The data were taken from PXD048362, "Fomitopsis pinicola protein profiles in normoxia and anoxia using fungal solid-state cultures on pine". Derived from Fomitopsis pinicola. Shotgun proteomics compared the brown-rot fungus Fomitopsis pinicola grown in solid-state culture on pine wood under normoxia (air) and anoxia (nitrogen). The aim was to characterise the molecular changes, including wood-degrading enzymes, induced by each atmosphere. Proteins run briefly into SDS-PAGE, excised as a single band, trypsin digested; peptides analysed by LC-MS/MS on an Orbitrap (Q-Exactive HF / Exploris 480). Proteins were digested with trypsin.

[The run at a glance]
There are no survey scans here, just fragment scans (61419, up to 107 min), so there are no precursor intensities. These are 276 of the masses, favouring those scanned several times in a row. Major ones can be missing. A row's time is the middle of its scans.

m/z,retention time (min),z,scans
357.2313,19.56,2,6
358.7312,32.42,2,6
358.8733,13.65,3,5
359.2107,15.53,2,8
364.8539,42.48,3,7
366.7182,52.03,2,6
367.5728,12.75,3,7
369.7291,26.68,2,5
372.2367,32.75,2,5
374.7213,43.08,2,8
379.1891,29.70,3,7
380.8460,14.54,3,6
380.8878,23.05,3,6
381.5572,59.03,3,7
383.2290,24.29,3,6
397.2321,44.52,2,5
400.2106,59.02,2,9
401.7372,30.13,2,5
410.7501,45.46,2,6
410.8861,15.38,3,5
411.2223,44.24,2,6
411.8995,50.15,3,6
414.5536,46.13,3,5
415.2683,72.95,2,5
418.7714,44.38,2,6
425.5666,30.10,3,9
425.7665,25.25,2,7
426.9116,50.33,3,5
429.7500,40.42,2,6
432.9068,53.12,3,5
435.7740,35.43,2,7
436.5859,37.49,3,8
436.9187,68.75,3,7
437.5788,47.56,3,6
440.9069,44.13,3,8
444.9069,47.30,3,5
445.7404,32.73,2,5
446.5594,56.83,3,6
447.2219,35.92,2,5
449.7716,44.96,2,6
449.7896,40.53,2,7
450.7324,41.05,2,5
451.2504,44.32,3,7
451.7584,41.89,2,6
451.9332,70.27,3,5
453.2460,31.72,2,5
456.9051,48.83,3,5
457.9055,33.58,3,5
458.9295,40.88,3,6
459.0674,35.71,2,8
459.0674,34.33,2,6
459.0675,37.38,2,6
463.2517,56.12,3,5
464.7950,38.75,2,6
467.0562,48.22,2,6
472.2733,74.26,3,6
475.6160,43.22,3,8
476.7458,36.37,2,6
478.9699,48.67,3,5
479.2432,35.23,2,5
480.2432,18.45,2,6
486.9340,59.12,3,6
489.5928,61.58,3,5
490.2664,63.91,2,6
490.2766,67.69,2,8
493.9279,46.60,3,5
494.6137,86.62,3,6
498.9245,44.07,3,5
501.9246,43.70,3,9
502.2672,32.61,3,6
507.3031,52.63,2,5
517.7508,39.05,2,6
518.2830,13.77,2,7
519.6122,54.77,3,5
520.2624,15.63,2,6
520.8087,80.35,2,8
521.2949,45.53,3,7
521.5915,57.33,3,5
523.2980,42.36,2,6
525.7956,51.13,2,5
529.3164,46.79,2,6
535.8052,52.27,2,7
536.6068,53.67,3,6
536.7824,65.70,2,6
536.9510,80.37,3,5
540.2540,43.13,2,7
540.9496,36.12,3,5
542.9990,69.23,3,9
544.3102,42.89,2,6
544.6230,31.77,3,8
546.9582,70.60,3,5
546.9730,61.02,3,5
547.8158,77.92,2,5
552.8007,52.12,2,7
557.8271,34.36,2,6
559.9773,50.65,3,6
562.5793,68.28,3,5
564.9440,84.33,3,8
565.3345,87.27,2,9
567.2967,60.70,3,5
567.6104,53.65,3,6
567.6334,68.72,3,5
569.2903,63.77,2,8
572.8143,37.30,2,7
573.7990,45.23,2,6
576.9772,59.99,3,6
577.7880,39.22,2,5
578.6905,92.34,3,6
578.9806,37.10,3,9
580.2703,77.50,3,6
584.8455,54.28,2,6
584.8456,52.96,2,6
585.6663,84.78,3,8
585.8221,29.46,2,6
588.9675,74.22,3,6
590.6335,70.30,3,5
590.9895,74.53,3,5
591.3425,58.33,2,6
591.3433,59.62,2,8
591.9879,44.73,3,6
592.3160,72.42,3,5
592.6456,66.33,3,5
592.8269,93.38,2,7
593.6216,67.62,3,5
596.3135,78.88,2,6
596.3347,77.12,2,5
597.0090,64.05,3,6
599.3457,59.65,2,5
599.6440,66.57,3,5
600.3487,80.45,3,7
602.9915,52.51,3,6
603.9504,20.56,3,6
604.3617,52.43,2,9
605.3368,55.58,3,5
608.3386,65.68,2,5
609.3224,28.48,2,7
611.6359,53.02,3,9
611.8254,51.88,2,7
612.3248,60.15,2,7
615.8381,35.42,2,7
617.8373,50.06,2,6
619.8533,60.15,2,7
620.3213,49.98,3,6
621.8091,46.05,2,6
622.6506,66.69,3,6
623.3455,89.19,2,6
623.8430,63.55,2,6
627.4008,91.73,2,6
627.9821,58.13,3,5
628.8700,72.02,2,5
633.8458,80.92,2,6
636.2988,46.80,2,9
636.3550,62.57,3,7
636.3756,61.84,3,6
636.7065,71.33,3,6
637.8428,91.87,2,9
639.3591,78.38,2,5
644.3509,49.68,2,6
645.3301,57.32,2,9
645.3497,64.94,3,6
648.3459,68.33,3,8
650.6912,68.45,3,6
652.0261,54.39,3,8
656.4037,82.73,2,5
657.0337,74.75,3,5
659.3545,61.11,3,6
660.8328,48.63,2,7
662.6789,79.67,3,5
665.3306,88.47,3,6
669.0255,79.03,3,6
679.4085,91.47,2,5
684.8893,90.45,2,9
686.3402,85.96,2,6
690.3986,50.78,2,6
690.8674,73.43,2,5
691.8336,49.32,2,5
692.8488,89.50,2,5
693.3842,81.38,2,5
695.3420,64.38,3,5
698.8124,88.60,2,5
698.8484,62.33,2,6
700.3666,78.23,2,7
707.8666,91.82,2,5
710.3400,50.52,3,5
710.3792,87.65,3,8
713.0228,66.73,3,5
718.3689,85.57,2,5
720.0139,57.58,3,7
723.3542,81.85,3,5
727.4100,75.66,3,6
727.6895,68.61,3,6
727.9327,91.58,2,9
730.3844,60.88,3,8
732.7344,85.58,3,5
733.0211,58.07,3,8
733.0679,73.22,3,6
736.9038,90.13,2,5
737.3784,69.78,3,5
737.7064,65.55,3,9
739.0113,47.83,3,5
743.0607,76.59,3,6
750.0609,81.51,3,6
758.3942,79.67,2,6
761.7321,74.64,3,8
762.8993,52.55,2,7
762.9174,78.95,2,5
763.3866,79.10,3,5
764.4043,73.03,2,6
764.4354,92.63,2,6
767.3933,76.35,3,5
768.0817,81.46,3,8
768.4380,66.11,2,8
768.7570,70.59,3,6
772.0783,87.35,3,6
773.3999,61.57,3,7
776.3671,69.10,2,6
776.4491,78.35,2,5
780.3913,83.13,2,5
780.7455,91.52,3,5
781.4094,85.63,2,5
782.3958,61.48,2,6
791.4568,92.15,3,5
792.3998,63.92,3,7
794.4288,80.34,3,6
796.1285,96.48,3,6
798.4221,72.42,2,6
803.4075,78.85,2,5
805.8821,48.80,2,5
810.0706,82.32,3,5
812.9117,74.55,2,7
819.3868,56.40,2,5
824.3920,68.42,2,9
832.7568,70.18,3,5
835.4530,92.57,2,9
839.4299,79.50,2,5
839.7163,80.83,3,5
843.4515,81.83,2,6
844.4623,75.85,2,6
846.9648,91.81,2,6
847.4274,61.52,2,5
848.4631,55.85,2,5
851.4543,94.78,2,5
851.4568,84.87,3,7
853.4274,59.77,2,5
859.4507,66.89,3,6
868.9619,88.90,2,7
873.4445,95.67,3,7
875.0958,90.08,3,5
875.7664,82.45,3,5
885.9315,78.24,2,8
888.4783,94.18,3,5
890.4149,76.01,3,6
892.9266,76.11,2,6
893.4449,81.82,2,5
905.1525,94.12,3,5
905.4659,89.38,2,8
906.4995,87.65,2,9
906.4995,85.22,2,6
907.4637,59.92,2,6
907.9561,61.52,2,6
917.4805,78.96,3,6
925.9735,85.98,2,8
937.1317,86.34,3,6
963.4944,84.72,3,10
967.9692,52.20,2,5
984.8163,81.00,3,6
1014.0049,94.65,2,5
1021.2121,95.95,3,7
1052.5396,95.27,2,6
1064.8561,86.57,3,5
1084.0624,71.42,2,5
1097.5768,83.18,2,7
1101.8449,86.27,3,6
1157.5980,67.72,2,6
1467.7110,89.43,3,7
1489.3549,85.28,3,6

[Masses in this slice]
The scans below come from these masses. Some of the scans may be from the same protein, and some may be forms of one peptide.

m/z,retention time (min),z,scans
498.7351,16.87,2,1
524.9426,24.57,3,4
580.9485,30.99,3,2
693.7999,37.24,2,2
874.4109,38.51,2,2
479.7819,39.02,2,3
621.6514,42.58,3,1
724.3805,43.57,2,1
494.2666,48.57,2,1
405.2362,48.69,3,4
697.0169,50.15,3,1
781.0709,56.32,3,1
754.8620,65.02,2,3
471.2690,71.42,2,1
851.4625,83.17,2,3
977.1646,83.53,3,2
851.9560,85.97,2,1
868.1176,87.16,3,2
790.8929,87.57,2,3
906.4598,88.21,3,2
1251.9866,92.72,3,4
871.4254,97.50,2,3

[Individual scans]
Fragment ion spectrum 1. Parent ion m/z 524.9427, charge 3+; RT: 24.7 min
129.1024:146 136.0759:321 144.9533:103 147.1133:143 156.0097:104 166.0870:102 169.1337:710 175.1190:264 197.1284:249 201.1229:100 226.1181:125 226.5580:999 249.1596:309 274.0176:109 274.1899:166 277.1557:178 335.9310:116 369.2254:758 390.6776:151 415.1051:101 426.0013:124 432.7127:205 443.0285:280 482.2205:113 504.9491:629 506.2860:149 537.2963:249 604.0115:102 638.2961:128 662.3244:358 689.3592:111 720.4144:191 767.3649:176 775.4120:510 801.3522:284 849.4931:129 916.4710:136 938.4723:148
Peptide call: PVTDSPQQTLHPPR (90%)
Matched peaks: 169.1337 [a2+]; 175.1190 [y1+]; 197.1284 [b2+]; 369.2254 [y3+]; 482.2205 [b5-H2O+]; 506.2860 [y4+]; 537.2963 [y9++]; 720.4144 [y6+]

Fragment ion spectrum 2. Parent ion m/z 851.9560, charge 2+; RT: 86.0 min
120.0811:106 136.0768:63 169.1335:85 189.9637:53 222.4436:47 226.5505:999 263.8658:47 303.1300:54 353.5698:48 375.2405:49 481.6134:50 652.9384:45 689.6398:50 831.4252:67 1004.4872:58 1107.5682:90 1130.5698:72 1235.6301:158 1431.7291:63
Peptide call: GLTPVGAYLAQ[Deamidated]DDIIR (75%) or other (25%)
Matched peaks: 136.0768 [Imm-Y]; 831.4252 [y7+]; 1107.5682 [y9+]; 1235.6301 [y11+]; 1431.7291 [y13+]

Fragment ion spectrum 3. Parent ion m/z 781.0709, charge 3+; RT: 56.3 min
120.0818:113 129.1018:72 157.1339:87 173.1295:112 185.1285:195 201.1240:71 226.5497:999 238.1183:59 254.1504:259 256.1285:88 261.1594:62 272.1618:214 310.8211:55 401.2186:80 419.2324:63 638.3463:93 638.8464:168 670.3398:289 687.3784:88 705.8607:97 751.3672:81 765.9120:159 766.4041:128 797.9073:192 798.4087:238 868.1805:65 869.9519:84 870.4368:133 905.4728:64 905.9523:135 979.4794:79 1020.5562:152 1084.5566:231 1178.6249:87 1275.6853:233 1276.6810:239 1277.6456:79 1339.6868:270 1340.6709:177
Peptide call: LASIFAGSPSAPGTPVHSIQTM[Oxidation]R (90%)
Matched peaks: 120.0818 [Imm-F]; 157.1339 [a2+]; 185.1285 [b2+]; 238.1183 [int(PSA-H2O)]; 254.1504 [b3-H2O+]; 256.1285 [int(PSA)]; 272.1618 [b3+]; 638.3463 [y12-CH4SO++]; 670.3398 [y12++]; 687.3784 [y6-CH4SO+]; 705.8607 [y13++]; 751.3672 [y6+]; 797.9073 [y15++]; 798.4087 [y15++ isotope]; 870.4368 [y7-H2O+]; 1020.5562 [y9-CH4SO+]; 1084.5566 [y9+]; 1178.6249 [y11-CH4SO+]; 1275.6853 [y12-CH4SO+]; 1276.6810 [y12-CH4SO+ isotope]; 1339.6868 [y12+]

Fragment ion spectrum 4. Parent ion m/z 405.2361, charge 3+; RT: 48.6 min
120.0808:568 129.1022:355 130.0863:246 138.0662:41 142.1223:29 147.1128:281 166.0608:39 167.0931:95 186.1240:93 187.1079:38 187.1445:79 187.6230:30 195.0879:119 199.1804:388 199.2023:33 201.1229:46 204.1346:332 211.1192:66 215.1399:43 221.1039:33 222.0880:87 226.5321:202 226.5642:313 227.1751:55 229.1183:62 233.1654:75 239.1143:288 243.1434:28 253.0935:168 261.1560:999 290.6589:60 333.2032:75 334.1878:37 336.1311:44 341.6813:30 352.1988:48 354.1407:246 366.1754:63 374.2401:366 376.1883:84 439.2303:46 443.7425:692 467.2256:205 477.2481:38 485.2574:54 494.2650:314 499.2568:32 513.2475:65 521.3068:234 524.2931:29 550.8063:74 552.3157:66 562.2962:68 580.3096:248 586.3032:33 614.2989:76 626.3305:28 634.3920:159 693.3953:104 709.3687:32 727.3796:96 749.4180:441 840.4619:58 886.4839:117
Peptide call: LLTHDIFIGGK (99%)
Matched peaks: 120.0808 [Imm-F]; 129.1022 [y1-H2O+]; 130.0863 [y1-NH3+]; 147.1128 [y1+]; 186.1240 [y2-H2O+]; 187.1079 [y2-NH3+]; 187.1445 [int(LT-CO)]; 187.6230 [y4++]; 199.1804 [a2+]; 201.1229 [int(DI-CO)]; 204.1346 [y2+]; 211.1192 [int(TH-CO)]; 215.1399 [int(LT)]; 221.1039 [int(TH-H2O)]; 227.1751 [b2+]; 229.1183 [int(DI)]; 239.1143 [int(TH)]; 243.1434 [y3-H2O+]; 253.0935 [int(HD)]; 261.1560 [y3+]; 290.6589 [b5++]; 334.1878 [int(LTH-H2O)]; 336.1311 [int(THD-H2O)]; 352.1988 [int(LTH)]; 354.1407 [int(THD)]; 366.1754 [int(HDI)]; 374.2401 [y4+]; 376.1883 [int(DIF)]; 443.7425 [y8++]; 467.2256 [int(LTHD)]; 485.2574 [y9-H2O++]; 494.2650 [y9++]; 513.2475 [int(HDIF)]; 521.3068 [y5+]; 550.8063 [y10++]; 552.3157 [a5+]; 562.2962 [b5-H2O+]; 580.3096 [b5+]; 634.3920 [y6+]; 693.3953 [b6+]; 749.4180 [y7+]; 840.4619 [b7+]; 886.4839 [y8+]

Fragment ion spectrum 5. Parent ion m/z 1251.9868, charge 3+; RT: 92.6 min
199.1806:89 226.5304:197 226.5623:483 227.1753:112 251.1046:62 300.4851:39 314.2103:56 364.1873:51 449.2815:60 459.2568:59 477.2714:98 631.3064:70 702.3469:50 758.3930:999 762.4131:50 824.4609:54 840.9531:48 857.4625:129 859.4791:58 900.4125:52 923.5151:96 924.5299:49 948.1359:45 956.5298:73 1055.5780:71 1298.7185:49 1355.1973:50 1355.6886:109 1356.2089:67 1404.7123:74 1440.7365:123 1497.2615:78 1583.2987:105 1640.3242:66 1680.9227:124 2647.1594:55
Peptide call: LLSYLGDLAVNGSSIAGQQGEPGLKDDVVVPPFQNR (90%)
Matched peaks: 199.1806 [a2+]; 227.1753 [b2+]; 251.1046 [int(SY)]; 314.2103 [b3+]; 364.1873 [int(LSY)]; 459.2568 [b4-H2O+]; 477.2714 [b4+]; 758.3930 [y6+]; 762.4131 [b7+]; 840.9531 [y15++]; 857.4625 [y7+]; 956.5298 [y8+]; 1355.1973 [y26++]; 1355.6886 [y26++ isotope]; 1404.7123 [y27++]; 1440.7365 [b29-NH3++]; 1680.9227 [y15+]

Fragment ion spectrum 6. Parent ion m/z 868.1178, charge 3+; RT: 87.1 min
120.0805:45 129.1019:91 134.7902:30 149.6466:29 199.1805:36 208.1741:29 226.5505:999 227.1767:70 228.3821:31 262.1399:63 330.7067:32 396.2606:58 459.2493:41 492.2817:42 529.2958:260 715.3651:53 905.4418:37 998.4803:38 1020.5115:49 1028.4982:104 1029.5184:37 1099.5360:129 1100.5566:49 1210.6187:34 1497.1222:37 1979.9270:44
Peptide call: LLSYLGDLAVNGSSIAGQQGEPGLKD (60%) or other (40%)
Matched peaks: 199.1805 [a2+]; 227.1767 [b2+]; 262.1399 [y2+]; 396.2606 [int(PGLK)]; 529.2958 [y5+]; 715.3651 [y7+]; 998.4803 [y21-NH3++]; 1028.4982 [y10+]; 1099.5360 [y11+]

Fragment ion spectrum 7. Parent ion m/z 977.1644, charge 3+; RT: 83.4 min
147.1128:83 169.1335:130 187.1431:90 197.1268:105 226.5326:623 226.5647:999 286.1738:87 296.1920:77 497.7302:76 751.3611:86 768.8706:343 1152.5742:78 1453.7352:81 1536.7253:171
Peptide call: TIAIQC[Carbamidomethyl]GVPVVPGTPGPVGSYQDGDAFVK (60%) or other (40%)
Matched peaks: 147.1128 [y1+]; 187.1431 [a2+]; 197.1268 [y3++]; 286.1738 [b3+]; 751.3611 [y7+]; 768.8706 [y15++]; 1536.7253 [y15+]

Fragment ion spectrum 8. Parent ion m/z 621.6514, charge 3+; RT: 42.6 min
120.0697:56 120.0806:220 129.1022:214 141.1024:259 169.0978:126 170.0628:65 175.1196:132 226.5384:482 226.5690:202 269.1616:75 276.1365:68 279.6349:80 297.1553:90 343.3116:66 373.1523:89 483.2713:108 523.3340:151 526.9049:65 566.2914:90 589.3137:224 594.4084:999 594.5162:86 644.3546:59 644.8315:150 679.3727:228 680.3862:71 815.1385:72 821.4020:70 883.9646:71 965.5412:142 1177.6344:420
Peptide call: PAQNFQPDTGKIEVYR (90%)
Matched peaks: 120.0806 [Imm-F]; 141.1024 [a2+]; 169.0978 [b2+]; 175.1196 [y1+]; 269.1616 [a3+]; 276.1365 [int(FQ)]; 297.1553 [b3+]; 483.2713 [y8++]; 566.2914 [y4+]; 589.3137 [y10++]; 644.8315 [y11-NH3++]; 679.3727 [y5+]; 965.5412 [y8+]; 1177.6344 [y10+]

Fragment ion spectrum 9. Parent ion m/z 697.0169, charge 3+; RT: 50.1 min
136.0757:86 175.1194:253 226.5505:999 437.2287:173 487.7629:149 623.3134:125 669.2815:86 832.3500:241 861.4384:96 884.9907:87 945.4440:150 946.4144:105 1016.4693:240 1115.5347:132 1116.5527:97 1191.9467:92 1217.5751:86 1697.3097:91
Peptide call: TAHELALHTVAIYSYEDR (90%)
Matched peaks: 136.0757 [Imm-Y]; 175.1194 [y1+]; 437.2287 [b8++]; 487.7629 [b9++]; 623.3134 [b6+]; 669.2815 [y5+]; 832.3500 [y6+]; 945.4440 [y7+]; 1016.4693 [y8+]; 1115.5347 [y9+]

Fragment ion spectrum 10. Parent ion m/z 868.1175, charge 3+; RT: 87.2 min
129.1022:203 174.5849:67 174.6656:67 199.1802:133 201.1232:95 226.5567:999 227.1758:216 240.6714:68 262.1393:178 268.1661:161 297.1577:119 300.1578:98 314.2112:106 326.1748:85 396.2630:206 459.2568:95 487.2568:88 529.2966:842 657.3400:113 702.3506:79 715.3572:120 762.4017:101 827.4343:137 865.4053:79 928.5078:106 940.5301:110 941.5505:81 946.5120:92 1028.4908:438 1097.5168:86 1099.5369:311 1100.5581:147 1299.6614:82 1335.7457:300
Compared with scan 5, this peptide measures about 1151.61 Da lighter. Shared peaks include scan 5's b2+, b3+ and b7+.
Peptide call: LLSYLGDLAVNGSSIAGQQGEPGLKD (90%)
Matched peaks: 199.1802 [a2+]; 201.1232 [int(LS)]; 227.1758 [b2+]; 262.1393 [y2+]; 268.1661 [int(PGL)]; 314.2112 [b3+]; 396.2630 [int(PGLK)]; 459.2568 [b4-H2O+]; 529.2966 [y5+]; 715.3572 [y7+]; 762.4017 [b7+]; 928.5078 [b9-H2O+]; 946.5120 [b9+]; 1028.4908 [y10+]; 1099.5369 [y11+]; 1299.6614 [y13+]

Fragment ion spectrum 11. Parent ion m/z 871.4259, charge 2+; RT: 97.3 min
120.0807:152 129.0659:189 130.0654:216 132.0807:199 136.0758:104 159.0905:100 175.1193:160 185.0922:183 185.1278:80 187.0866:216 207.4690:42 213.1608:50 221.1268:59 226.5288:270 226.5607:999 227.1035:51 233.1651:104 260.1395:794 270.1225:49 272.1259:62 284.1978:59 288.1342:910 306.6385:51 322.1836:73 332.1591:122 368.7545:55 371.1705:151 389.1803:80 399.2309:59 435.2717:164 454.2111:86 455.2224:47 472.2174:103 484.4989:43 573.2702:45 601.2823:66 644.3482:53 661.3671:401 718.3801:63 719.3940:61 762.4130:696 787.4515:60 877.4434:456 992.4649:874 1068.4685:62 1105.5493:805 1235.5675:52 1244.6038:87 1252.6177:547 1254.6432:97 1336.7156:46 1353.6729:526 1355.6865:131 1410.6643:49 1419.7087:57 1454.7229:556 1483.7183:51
Peptide call: TWTTFIDDTPELFR (99%)
Matched peaks: 120.0807 [Imm-F]; 159.0905 [Imm-W]; 175.1193 [y1+]; 227.1035 [int(PE)]; 260.1395 [a2+]; 270.1225 [b2-H2O+]; 288.1342 [b2+]; 322.1836 [y2+]; 371.1705 [b3-H2O+]; 389.1803 [b3+]; 435.2717 [y3+]; 472.2174 [b4-H2O+]; 644.3482 [y5-NH3+]; 661.3671 [y5+]; 762.4130 [y6+]; 877.4434 [y7+]; 992.4649 [y8+]; 1105.5493 [y9+]; 1252.6177 [y10+]; 1353.6729 [y11+]; 1454.7229 [y12+]

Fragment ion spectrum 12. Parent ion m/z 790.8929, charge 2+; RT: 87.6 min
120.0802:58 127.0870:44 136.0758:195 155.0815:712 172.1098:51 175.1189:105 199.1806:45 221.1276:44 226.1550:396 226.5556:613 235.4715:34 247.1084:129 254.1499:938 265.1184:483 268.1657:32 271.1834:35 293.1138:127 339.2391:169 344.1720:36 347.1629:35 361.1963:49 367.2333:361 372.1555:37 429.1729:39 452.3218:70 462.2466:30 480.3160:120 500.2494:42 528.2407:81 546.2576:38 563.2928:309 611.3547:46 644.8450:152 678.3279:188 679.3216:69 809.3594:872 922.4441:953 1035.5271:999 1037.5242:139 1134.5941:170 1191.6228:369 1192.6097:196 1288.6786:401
Peptide call: EYPGVLIMDTTWR (99%)
Matched peaks: 127.0870 [int(PG-CO)]; 136.0758 [Imm-Y]; 155.0815 [int(PG)]; 175.1189 [y1+]; 254.1499 [int(PGV)]; 265.1184 [a2+]; 293.1138 [b2+]; 344.1720 [y2-NH3+]; 361.1963 [y2+]; 367.2333 [int(PGVL)]; 372.1555 [b3-H2O+]; 429.1729 [b4-H2O+]; 462.2466 [y3+]; 480.3160 [int(PGVLI)]; 528.2407 [b5-H2O+]; 546.2576 [b5+]; 563.2928 [y4+]; 611.3547 [int(PGVLIM)]; 644.8450 [y11++]; 678.3279 [y5+]; 809.3594 [y6+]; 922.4441 [y7+]; 1035.5271 [y8+]; 1134.5941 [y9+]; 1191.6228 [y10+]; 1288.6786 [y11+]

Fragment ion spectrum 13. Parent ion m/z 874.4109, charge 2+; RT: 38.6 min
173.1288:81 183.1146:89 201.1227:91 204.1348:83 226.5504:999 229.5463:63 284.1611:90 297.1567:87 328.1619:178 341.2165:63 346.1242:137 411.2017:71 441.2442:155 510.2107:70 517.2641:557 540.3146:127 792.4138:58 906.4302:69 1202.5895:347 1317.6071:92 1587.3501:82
Peptide call: VTTEDPAQNFQPDTGK (90%)
Matched peaks: 173.1288 [a2+]; 183.1146 [b2-H2O+]; 201.1227 [b2+]; 204.1348 [y2+]; 284.1611 [b3-H2O+]; 297.1567 [int(PAQ)]; 346.1242 [int(TED)]; 411.2017 [int(PAQN)]; 517.2641 [y5+]; 906.4302 [y8+]; 1202.5895 [y11+]; 1317.6071 [y12+]

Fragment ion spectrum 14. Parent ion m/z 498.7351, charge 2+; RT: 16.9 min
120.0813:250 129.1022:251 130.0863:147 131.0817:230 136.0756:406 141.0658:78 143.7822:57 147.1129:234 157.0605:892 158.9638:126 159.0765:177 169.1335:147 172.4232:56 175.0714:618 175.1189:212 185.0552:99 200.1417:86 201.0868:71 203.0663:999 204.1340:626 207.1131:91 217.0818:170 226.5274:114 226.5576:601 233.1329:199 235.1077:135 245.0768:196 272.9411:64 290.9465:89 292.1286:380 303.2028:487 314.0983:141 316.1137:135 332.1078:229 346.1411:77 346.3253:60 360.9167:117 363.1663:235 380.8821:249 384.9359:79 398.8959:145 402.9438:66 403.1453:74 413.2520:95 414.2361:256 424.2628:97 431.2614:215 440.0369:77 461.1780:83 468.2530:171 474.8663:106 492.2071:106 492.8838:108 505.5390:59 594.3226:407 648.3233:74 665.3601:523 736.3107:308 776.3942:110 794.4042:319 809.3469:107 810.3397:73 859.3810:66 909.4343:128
Peptide call: SDEAYQVGK (99%)
Matched peaks: 129.1022 [y1-H2O+]; 130.0863 [y1-NH3+]; 136.0756 [Imm-Y]; 147.1129 [y1+]; 175.0714 [a2+]; 185.0552 [b2-H2O+]; 201.0868 [int(EA)]; 203.0663 [b2+]; 204.1340 [y2+]; 207.1131 [int(AY-CO)]; 217.0818 [int(DE-CO)]; 235.1077 [int(AY)]; 245.0768 [int(DE)]; 292.1286 [int(YQ)]; 303.2028 [y3+]; 314.0983 [b3-H2O+]; 316.1137 [int(DEA)]; 332.1078 [b3+]; 363.1663 [int(AYQ)]; 403.1453 [b4+]; 413.2520 [y4-H2O+]; 414.2361 [y4-NH3+]; 431.2614 [y4+]; 492.2071 [int(EAYQ)]; 594.3226 [y5+]; 665.3601 [y6+]; 776.3942 [y7-H2O+]; 794.4042 [y7+]; 909.4343 [y8+]

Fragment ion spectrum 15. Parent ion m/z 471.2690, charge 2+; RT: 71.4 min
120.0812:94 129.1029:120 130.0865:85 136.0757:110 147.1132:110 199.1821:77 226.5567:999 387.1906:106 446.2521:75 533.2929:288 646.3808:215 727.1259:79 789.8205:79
Peptide call: [Gln->pyro-Glu]-QAILSDAIK (99%)
Matched peaks: 129.1029 [y1-H2O+]; 130.0865 [y1-NH3+]; 147.1132 [y1+]; 387.1906 [int(LSDA)]; 446.2521 [y4+]; 533.2929 [y5+]; 646.3808 [y6+]

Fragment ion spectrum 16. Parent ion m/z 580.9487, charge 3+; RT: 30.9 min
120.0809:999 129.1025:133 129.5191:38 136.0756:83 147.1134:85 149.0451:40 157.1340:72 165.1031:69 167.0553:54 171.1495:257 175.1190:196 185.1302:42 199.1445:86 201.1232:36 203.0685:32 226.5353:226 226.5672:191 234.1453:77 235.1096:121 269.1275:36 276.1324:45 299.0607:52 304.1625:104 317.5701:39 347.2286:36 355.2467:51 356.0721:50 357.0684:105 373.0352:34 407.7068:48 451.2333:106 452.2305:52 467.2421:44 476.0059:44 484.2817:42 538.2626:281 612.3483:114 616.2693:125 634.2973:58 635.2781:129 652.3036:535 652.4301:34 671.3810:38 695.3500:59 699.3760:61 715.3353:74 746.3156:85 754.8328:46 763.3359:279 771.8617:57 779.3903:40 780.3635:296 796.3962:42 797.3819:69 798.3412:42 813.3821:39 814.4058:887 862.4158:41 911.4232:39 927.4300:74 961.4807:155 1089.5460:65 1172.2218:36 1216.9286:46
Peptide call: VVREQSDFQNSFER (99%)
Matched peaks: 120.0809 [Imm-F]; 171.1495 [a2+]; 175.1190 [y1+]; 199.1445 [b2+]; 203.0685 [int(SD)]; 235.1096 [int(SF)]; 276.1324 [int(FQ)]; 304.1625 [y2+]; 355.2467 [b3+]; 407.7068 [b7++]; 451.2333 [y3+]; 484.2817 [b4+]; 538.2626 [y4+]; 612.3483 [b5+]; 634.2973 [y5-H2O+]; 635.2781 [y5-NH3+]; 652.3036 [y5+]; 671.3810 [a6+]; 699.3760 [b6+]; 763.3359 [y6-NH3+]; 771.8617 [y12++]; 780.3635 [y6+]; 796.3962 [b7-H2O+]; 797.3819 [b7-NH3+]; 814.4058 [b7+]; 927.4300 [y7+]; 961.4807 [b8+]; 1089.5460 [b9+]

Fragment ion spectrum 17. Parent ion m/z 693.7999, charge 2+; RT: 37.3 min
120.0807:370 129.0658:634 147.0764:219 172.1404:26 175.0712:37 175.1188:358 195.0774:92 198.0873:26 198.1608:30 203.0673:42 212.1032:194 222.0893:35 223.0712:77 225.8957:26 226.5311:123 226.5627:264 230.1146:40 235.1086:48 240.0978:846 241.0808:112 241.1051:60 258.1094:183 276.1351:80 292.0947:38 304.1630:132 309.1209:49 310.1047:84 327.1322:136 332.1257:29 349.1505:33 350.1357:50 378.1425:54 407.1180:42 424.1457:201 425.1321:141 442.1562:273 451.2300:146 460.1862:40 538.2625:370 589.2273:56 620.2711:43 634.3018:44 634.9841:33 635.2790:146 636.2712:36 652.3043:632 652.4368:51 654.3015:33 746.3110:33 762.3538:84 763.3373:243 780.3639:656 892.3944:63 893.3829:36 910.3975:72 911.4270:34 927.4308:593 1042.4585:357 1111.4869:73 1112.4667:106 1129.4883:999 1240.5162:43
Compared with scan 16, the neutral mass is about 354.24 Da lighter. The peaks in common include scan 16's y1+, y2+, y3+, y4+, y5+, y6+ and y7+. Shifted by that mass: that scan's b5+ to 258.1094 (b2+ here).
Peptide call: EQSDFQNSFER (99%)
Matched peaks: 120.0807 [Imm-F]; 175.0712 [int(SD-CO)]; 175.1188 [y1+]; 203.0673 [int(SD)]; 230.1146 [a2+]; 235.1086 [int(SF)]; 240.0978 [b2-H2O+]; 241.0808 [b2-NH3+]; 258.1094 [b2+]; 276.1351 [int(FQ)]; 304.1630 [y2+]; 327.1322 [b3-H2O+]; 332.1257 [int(SDF-H2O)]; 349.1505 [int(NSF)]; 350.1357 [int(SDF)]; 442.1562 [b4-H2O+]; 451.2300 [y3+]; 538.2625 [y4+]; 589.2273 [b5-H2O+]; 620.2711 [y10-H2O++]; 635.2790 [y5-NH3+]; 652.3043 [y5+]; 762.3538 [y6-H2O+]; 763.3373 [y6-NH3+]; 780.3639 [y6+]; 910.3975 [y7-NH3+]; 927.4308 [y7+]; 1042.4585 [y8+]; 1111.4869 [y9-H2O+]; 1112.4667 [y9-NH3+]; 1129.4883 [y9+]; 1240.5162 [y10-NH3+]

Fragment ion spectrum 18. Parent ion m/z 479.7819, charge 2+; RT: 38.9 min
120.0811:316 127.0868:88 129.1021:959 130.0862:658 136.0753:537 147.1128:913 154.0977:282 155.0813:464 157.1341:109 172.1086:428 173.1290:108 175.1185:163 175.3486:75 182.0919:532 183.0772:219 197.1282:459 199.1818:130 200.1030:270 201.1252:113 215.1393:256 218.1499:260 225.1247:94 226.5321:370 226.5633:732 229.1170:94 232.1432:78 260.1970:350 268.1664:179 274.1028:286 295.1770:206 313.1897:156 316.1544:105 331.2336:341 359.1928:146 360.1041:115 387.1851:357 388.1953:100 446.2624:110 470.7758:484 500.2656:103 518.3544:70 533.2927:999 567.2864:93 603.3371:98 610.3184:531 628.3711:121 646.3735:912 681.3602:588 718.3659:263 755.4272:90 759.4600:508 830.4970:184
Against scan 15, the neutral mass is about 17.03 Da heavier. Shared peaks include scan 15's y1+, y4+, y5+ and y6+.
Peptide call: QAILSDAIK (99%)
Matched peaks: 129.1021 [y1-H2O+]; 130.0862 [y1-NH3+]; 147.1128 [y1+]; 172.1086 [a2+]; 173.1290 [int(LS-CO)]; 182.0919 [b2-H2O+]; 183.0772 [b2-NH3+]; 200.1030 [b2+]; 201.1252 [int(LS)]; 260.1970 [y2+]; 274.1028 [int(SDA)]; 295.1770 [b3-H2O+]; 313.1897 [b3+]; 331.2336 [y3+]; 387.1851 [int(LSDA)]; 446.2624 [y4+]; 470.7758 [parent-H2O++]; 533.2927 [y5+]; 610.3184 [b6-H2O+]; 628.3711 [y6-H2O+]; 646.3735 [y6+]; 681.3602 [b7-H2O+]; 759.4600 [y7+]; 830.4970 [y8+]

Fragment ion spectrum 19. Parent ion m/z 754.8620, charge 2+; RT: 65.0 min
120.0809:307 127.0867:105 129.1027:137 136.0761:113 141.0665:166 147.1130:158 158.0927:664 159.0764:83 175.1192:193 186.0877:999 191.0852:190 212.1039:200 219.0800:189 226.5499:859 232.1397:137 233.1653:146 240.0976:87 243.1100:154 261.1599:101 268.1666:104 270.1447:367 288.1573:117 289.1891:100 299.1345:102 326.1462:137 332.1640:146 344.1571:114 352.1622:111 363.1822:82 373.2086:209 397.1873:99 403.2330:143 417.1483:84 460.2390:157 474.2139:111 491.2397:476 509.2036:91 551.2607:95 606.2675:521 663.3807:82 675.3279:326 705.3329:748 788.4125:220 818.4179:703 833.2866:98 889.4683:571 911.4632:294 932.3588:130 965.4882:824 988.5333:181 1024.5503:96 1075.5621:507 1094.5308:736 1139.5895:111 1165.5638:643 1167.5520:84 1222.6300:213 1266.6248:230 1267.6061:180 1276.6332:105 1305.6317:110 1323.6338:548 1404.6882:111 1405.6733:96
Peptide call: NAGTAEFLVDQMGR (99%)
Matched peaks: 120.0809 [Imm-F]; 141.0665 [int(GT-H2O)]; 158.0927 [a2+]; 159.0764 [int(GT)]; 175.1192 [y1+]; 186.0877 [b2+]; 232.1397 [y2+]; 233.1653 [int(FL-CO)]; 243.1100 [b3+]; 261.1599 [int(FL)]; 326.1462 [b4-H2O+]; 344.1571 [b4+]; 363.1822 [y3+]; 397.1873 [b5-H2O+]; 474.2139 [y4-NH3+]; 491.2397 [y4+]; 606.2675 [y5+]; 705.3329 [y6+]; 818.4179 [y7+]; 965.4882 [y8+]; 1094.5308 [y9+]; 1165.5638 [y10+]; 1266.6248 [y11+]; 1305.6317 [y12-H2O+]; 1323.6338 [y12+]
Looks chimeric with: M[Oxidation]AIASLEQQHDLPYVVYDR (3+, m/z 755.37): 219.0800 [b2+]; 332.1640 [b3+]; 911.4632 [y7+]; 1024.5503 [y8+]; 1276.6332 [y10+]; 1404.6882 [y11+]

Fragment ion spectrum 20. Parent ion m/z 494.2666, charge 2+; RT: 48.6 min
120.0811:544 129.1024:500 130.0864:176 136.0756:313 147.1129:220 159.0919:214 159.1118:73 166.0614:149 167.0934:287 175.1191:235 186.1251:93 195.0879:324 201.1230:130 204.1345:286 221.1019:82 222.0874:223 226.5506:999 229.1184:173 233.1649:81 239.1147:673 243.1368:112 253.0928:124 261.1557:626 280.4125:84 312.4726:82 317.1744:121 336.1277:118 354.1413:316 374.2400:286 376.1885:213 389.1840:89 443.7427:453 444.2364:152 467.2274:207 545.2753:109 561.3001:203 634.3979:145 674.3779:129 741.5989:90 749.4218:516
Relative to scan 4, the neutral mass is about 226.17 Da lighter. The peaks in common include that scan's y1+, y2+, y3+, y4+, y6+, y7+ and y8++. Moved by the same mass: scan 4's b5+ to 354.1413 (b3+ here), b6+ to 467.2274 (b4+ here).
Peptide call: THDIFIGGK (99%)
Matched peaks: 120.0811 [Imm-F]; 129.1024 [y1-H2O+]; 130.0864 [y1-NH3+]; 147.1129 [y1+]; 186.1251 [y2-H2O+]; 201.1230 [int(DI-CO)]; 204.1345 [y2+]; 221.1019 [b2-H2O+]; 229.1184 [int(DI)]; 239.1147 [b2+]; 253.0928 [int(HD)]; 261.1557 [y3+]; 336.1277 [b3-H2O+]; 354.1413 [b3+]; 374.2400 [y4+]; 376.1885 [int(DIF)]; 443.7427 [y8++]; 467.2274 [b4+]; 634.3979 [y6+]; 749.4218 [y7+]

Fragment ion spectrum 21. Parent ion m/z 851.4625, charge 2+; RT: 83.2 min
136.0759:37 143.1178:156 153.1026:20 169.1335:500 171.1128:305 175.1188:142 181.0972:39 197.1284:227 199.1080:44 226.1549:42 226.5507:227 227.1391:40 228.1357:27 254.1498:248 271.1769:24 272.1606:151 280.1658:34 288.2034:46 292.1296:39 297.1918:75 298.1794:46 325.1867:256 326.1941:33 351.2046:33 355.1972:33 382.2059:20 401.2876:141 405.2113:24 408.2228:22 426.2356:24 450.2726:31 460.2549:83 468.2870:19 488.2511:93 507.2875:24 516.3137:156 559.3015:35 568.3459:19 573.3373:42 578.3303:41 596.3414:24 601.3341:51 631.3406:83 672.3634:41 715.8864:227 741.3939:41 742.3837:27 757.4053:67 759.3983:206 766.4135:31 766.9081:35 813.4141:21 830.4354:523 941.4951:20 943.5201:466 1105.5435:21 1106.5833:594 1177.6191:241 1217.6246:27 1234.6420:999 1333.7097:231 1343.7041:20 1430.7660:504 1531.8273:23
Peptide call: GLTPVGAYLAQDDIIR (99%)
Matched peaks: 136.0759 [Imm-Y]; 143.1178 [a2+]; 153.1026 [b2-H2O+]; 169.1335 [int(PV-CO)]; 171.1128 [b2+]; 175.1188 [y1+]; 181.0972 [int(TP-H2O)]; 197.1284 [int(PV)]; 199.1080 [int(TP)]; 228.1357 [int(VGA)]; 254.1498 [b3-H2O+]; 271.1769 [y2-NH3+]; 272.1606 [b3+]; 288.2034 [y2+]; 292.1296 [int(GAY)]; 325.1867 [int(PVGA)]; 351.2046 [b4-H2O+]; 355.1972 [int(TPVG)]; 401.2876 [y3+]; 405.2113 [int(GAYL)]; 450.2726 [b5-H2O+]; 468.2870 [b5+]; 488.2511 [int(PVGAY)]; 507.2875 [b6-H2O+]; 516.3137 [y4+]; 568.3459 [a7+]; 578.3303 [b7-H2O+]; 596.3414 [b7+]; 601.3341 [int(PVGAYL)]; 631.3406 [y5+]; 715.8864 [y13++]; 741.3939 [b8-H2O+]; 757.4053 [y14-H2O++]; 759.3983 [b8+]; 766.4135 [y14++]; 766.9081 [y14++ isotope]; 813.4141 [y7-NH3+]; 830.4354 [y7+]; 943.5201 [b10+]; 1106.5833 [y9+]; 1177.6191 [y10+]; 1217.6246 [y11-NH3+]; 1234.6420 [y11+]; 1333.7097 [y12+]; 1430.7660 [y13+]

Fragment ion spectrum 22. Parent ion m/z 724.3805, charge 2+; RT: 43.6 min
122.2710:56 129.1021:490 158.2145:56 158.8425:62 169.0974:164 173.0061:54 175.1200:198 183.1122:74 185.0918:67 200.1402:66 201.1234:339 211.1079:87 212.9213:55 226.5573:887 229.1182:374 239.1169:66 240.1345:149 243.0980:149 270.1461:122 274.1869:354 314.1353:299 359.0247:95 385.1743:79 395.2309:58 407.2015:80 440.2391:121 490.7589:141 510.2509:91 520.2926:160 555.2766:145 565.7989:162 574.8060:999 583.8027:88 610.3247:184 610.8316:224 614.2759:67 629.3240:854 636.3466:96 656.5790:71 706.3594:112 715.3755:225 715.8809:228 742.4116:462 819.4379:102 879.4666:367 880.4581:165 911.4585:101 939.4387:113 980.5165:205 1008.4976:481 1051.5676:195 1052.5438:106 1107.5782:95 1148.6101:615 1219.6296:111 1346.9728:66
Peptide call: EVAPATHLPEEVR (99%)
Matched peaks: 169.0974 [int(AP)]; 175.1200 [y1+]; 201.1234 [a2+]; 211.1079 [b2-H2O+]; 229.1182 [b2+]; 240.1345 [int(APA)]; 270.1461 [int(PAT)]; 274.1869 [y2+]; 407.2015 [int(PATH)]; 440.2391 [y7++]; 490.7589 [y8++]; 565.7989 [y10-H2O++]; 574.8060 [y10++]; 610.3247 [y11++]; 610.8316 [y11++ isotope]; 629.3240 [y5+]; 706.3594 [b7+]; 715.3755 [parent-H2O++]; 715.8809 [parent-H2O++ isotope]; 742.4116 [y6+]; 819.4379 [b8+]; 879.4666 [y7+]; 980.5165 [y8+]; 1051.5676 [y9+]; 1148.6101 [y10+]; 1219.6296 [y11+]

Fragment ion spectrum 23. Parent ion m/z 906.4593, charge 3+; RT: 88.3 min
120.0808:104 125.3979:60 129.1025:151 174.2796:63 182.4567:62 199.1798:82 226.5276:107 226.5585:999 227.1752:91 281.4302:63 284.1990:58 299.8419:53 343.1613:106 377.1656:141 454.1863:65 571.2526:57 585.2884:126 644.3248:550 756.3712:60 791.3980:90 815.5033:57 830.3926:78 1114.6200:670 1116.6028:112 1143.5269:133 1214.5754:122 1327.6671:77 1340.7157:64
Compared with scan 10, this peptide measures about 115.03 Da heavier. The peaks in common include scan 10's b2+. Moved by the same mass: that scan's y2+ to 377.1656 (y3+ here), y5+ to 644.3248 (y6+ here), y7+ to 830.3926 (y8+ here), y10+ to 1143.5269 (y11+ here), y11+ to 1214.5754 (y12+ here).
Peptide call: LLSYLGDLAVNGSSIAGQQGEPGLKDD (90%)
Matched peaks: 199.1798 [a2+]; 227.1752 [b2+]; 284.1990 [int(LAV)]; 377.1656 [y3+]; 644.3248 [y6+]; 830.3926 [y8+]; 1143.5269 [y11+]; 1214.5754 [y12+]; 1327.6671 [y13+]

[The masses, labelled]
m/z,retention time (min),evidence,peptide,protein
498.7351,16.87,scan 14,SDEAYQVGK,Pyruvate carboxylase (S8FHS0)
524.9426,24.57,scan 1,PVTDSPQQTLHPPR,Pyruvate carboxylase (S8FHS0)
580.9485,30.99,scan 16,VVREQSDFQNSFER,Pyruvate carboxylase (S8FHS0)
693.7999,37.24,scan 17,EQSDFQNSFER,Pyruvate carboxylase (S8FHS0)
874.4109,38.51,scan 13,VTTEDPAQNFQPDTGK,Pyruvate carboxylase (S8FHS0)
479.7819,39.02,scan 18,QAILSDAIK,Pyruvate carboxylase (S8FHS0)
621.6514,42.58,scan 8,PAQNFQPDTGKIEVYR,Pyruvate carboxylase (S8FHS0)
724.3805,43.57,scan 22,EVAPATHLPEEVR,Pyruvate carboxylase (S8FHS0)
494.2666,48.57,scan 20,THDIFIGGK,Pyruvate carboxylase (S8FHS0)
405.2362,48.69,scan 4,LLTHDIFIGGK,Pyruvate carboxylase (S8FHS0)
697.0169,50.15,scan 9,TAHELALHTVAIYSYEDR,Pyruvate carboxylase (S8FHS0)
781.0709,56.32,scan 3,LASIFAGSPSAPGTPVHSIQTM[Oxidation]R,Pyruvate carboxylase (S8FHS0)
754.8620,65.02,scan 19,NAGTAEFLVDQMGR,Pyruvate carboxylase (S8FHS0)
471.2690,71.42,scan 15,[Gln->pyro-Glu]-QAILSDAIK,Pyruvate carboxylase (S8FHS0)
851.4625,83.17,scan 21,GLTPVGAYLAQDDIIR,Pyruvate carboxylase (S8FHS0)
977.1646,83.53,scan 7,TIAIQC[Carbamidomethyl]GVPVVPGTPGPVGSYQDGDAFVK (uncertain),"Pyruvate carboxylase (S8FHS0), if the peptide is right"
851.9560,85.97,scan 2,GLTPVGAYLAQ[Deamidated]DDIIR (uncertain),"Pyruvate carboxylase (S8FHS0), if the peptide is right"
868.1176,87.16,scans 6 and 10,LLSYLGDLAVNGSSIAGQQGEPGLKD,Pyruvate carboxylase (S8FHS0)
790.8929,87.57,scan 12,EYPGVLIMDTTWR,Pyruvate carboxylase (S8FHS0)
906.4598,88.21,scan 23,LLSYLGDLAVNGSSIAGQQGEPGLKDD,Pyruvate carboxylase (S8FHS0)
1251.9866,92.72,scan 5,LLSYLGDLAVNGSSIAGQQGEPGLKDDVVVPPFQNR,Pyruvate carboxylase (S8FHS0)
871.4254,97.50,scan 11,TWTTFIDDTPELFR,Pyruvate carboxylase (S8FHS0)

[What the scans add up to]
- Scans 1, 3, 4, 5, 8, 9, 10, 11, 12, 13, 14, 15, 16, 17, 18, 19, 20, 21, 22 and 23: 19 peptides of Pyruvate carboxylase (FOMPIDRAFT_1023509, S8FHS0, Fomitopsis schrenkii). These scans cover residues 2-38, 66-83, 91-115, 217-230, 287-308, 317-330, 389-409, 476-500, 511-546 and 582-594 of its 1200 residues. Scans 2, 6 and 7 may belong here too.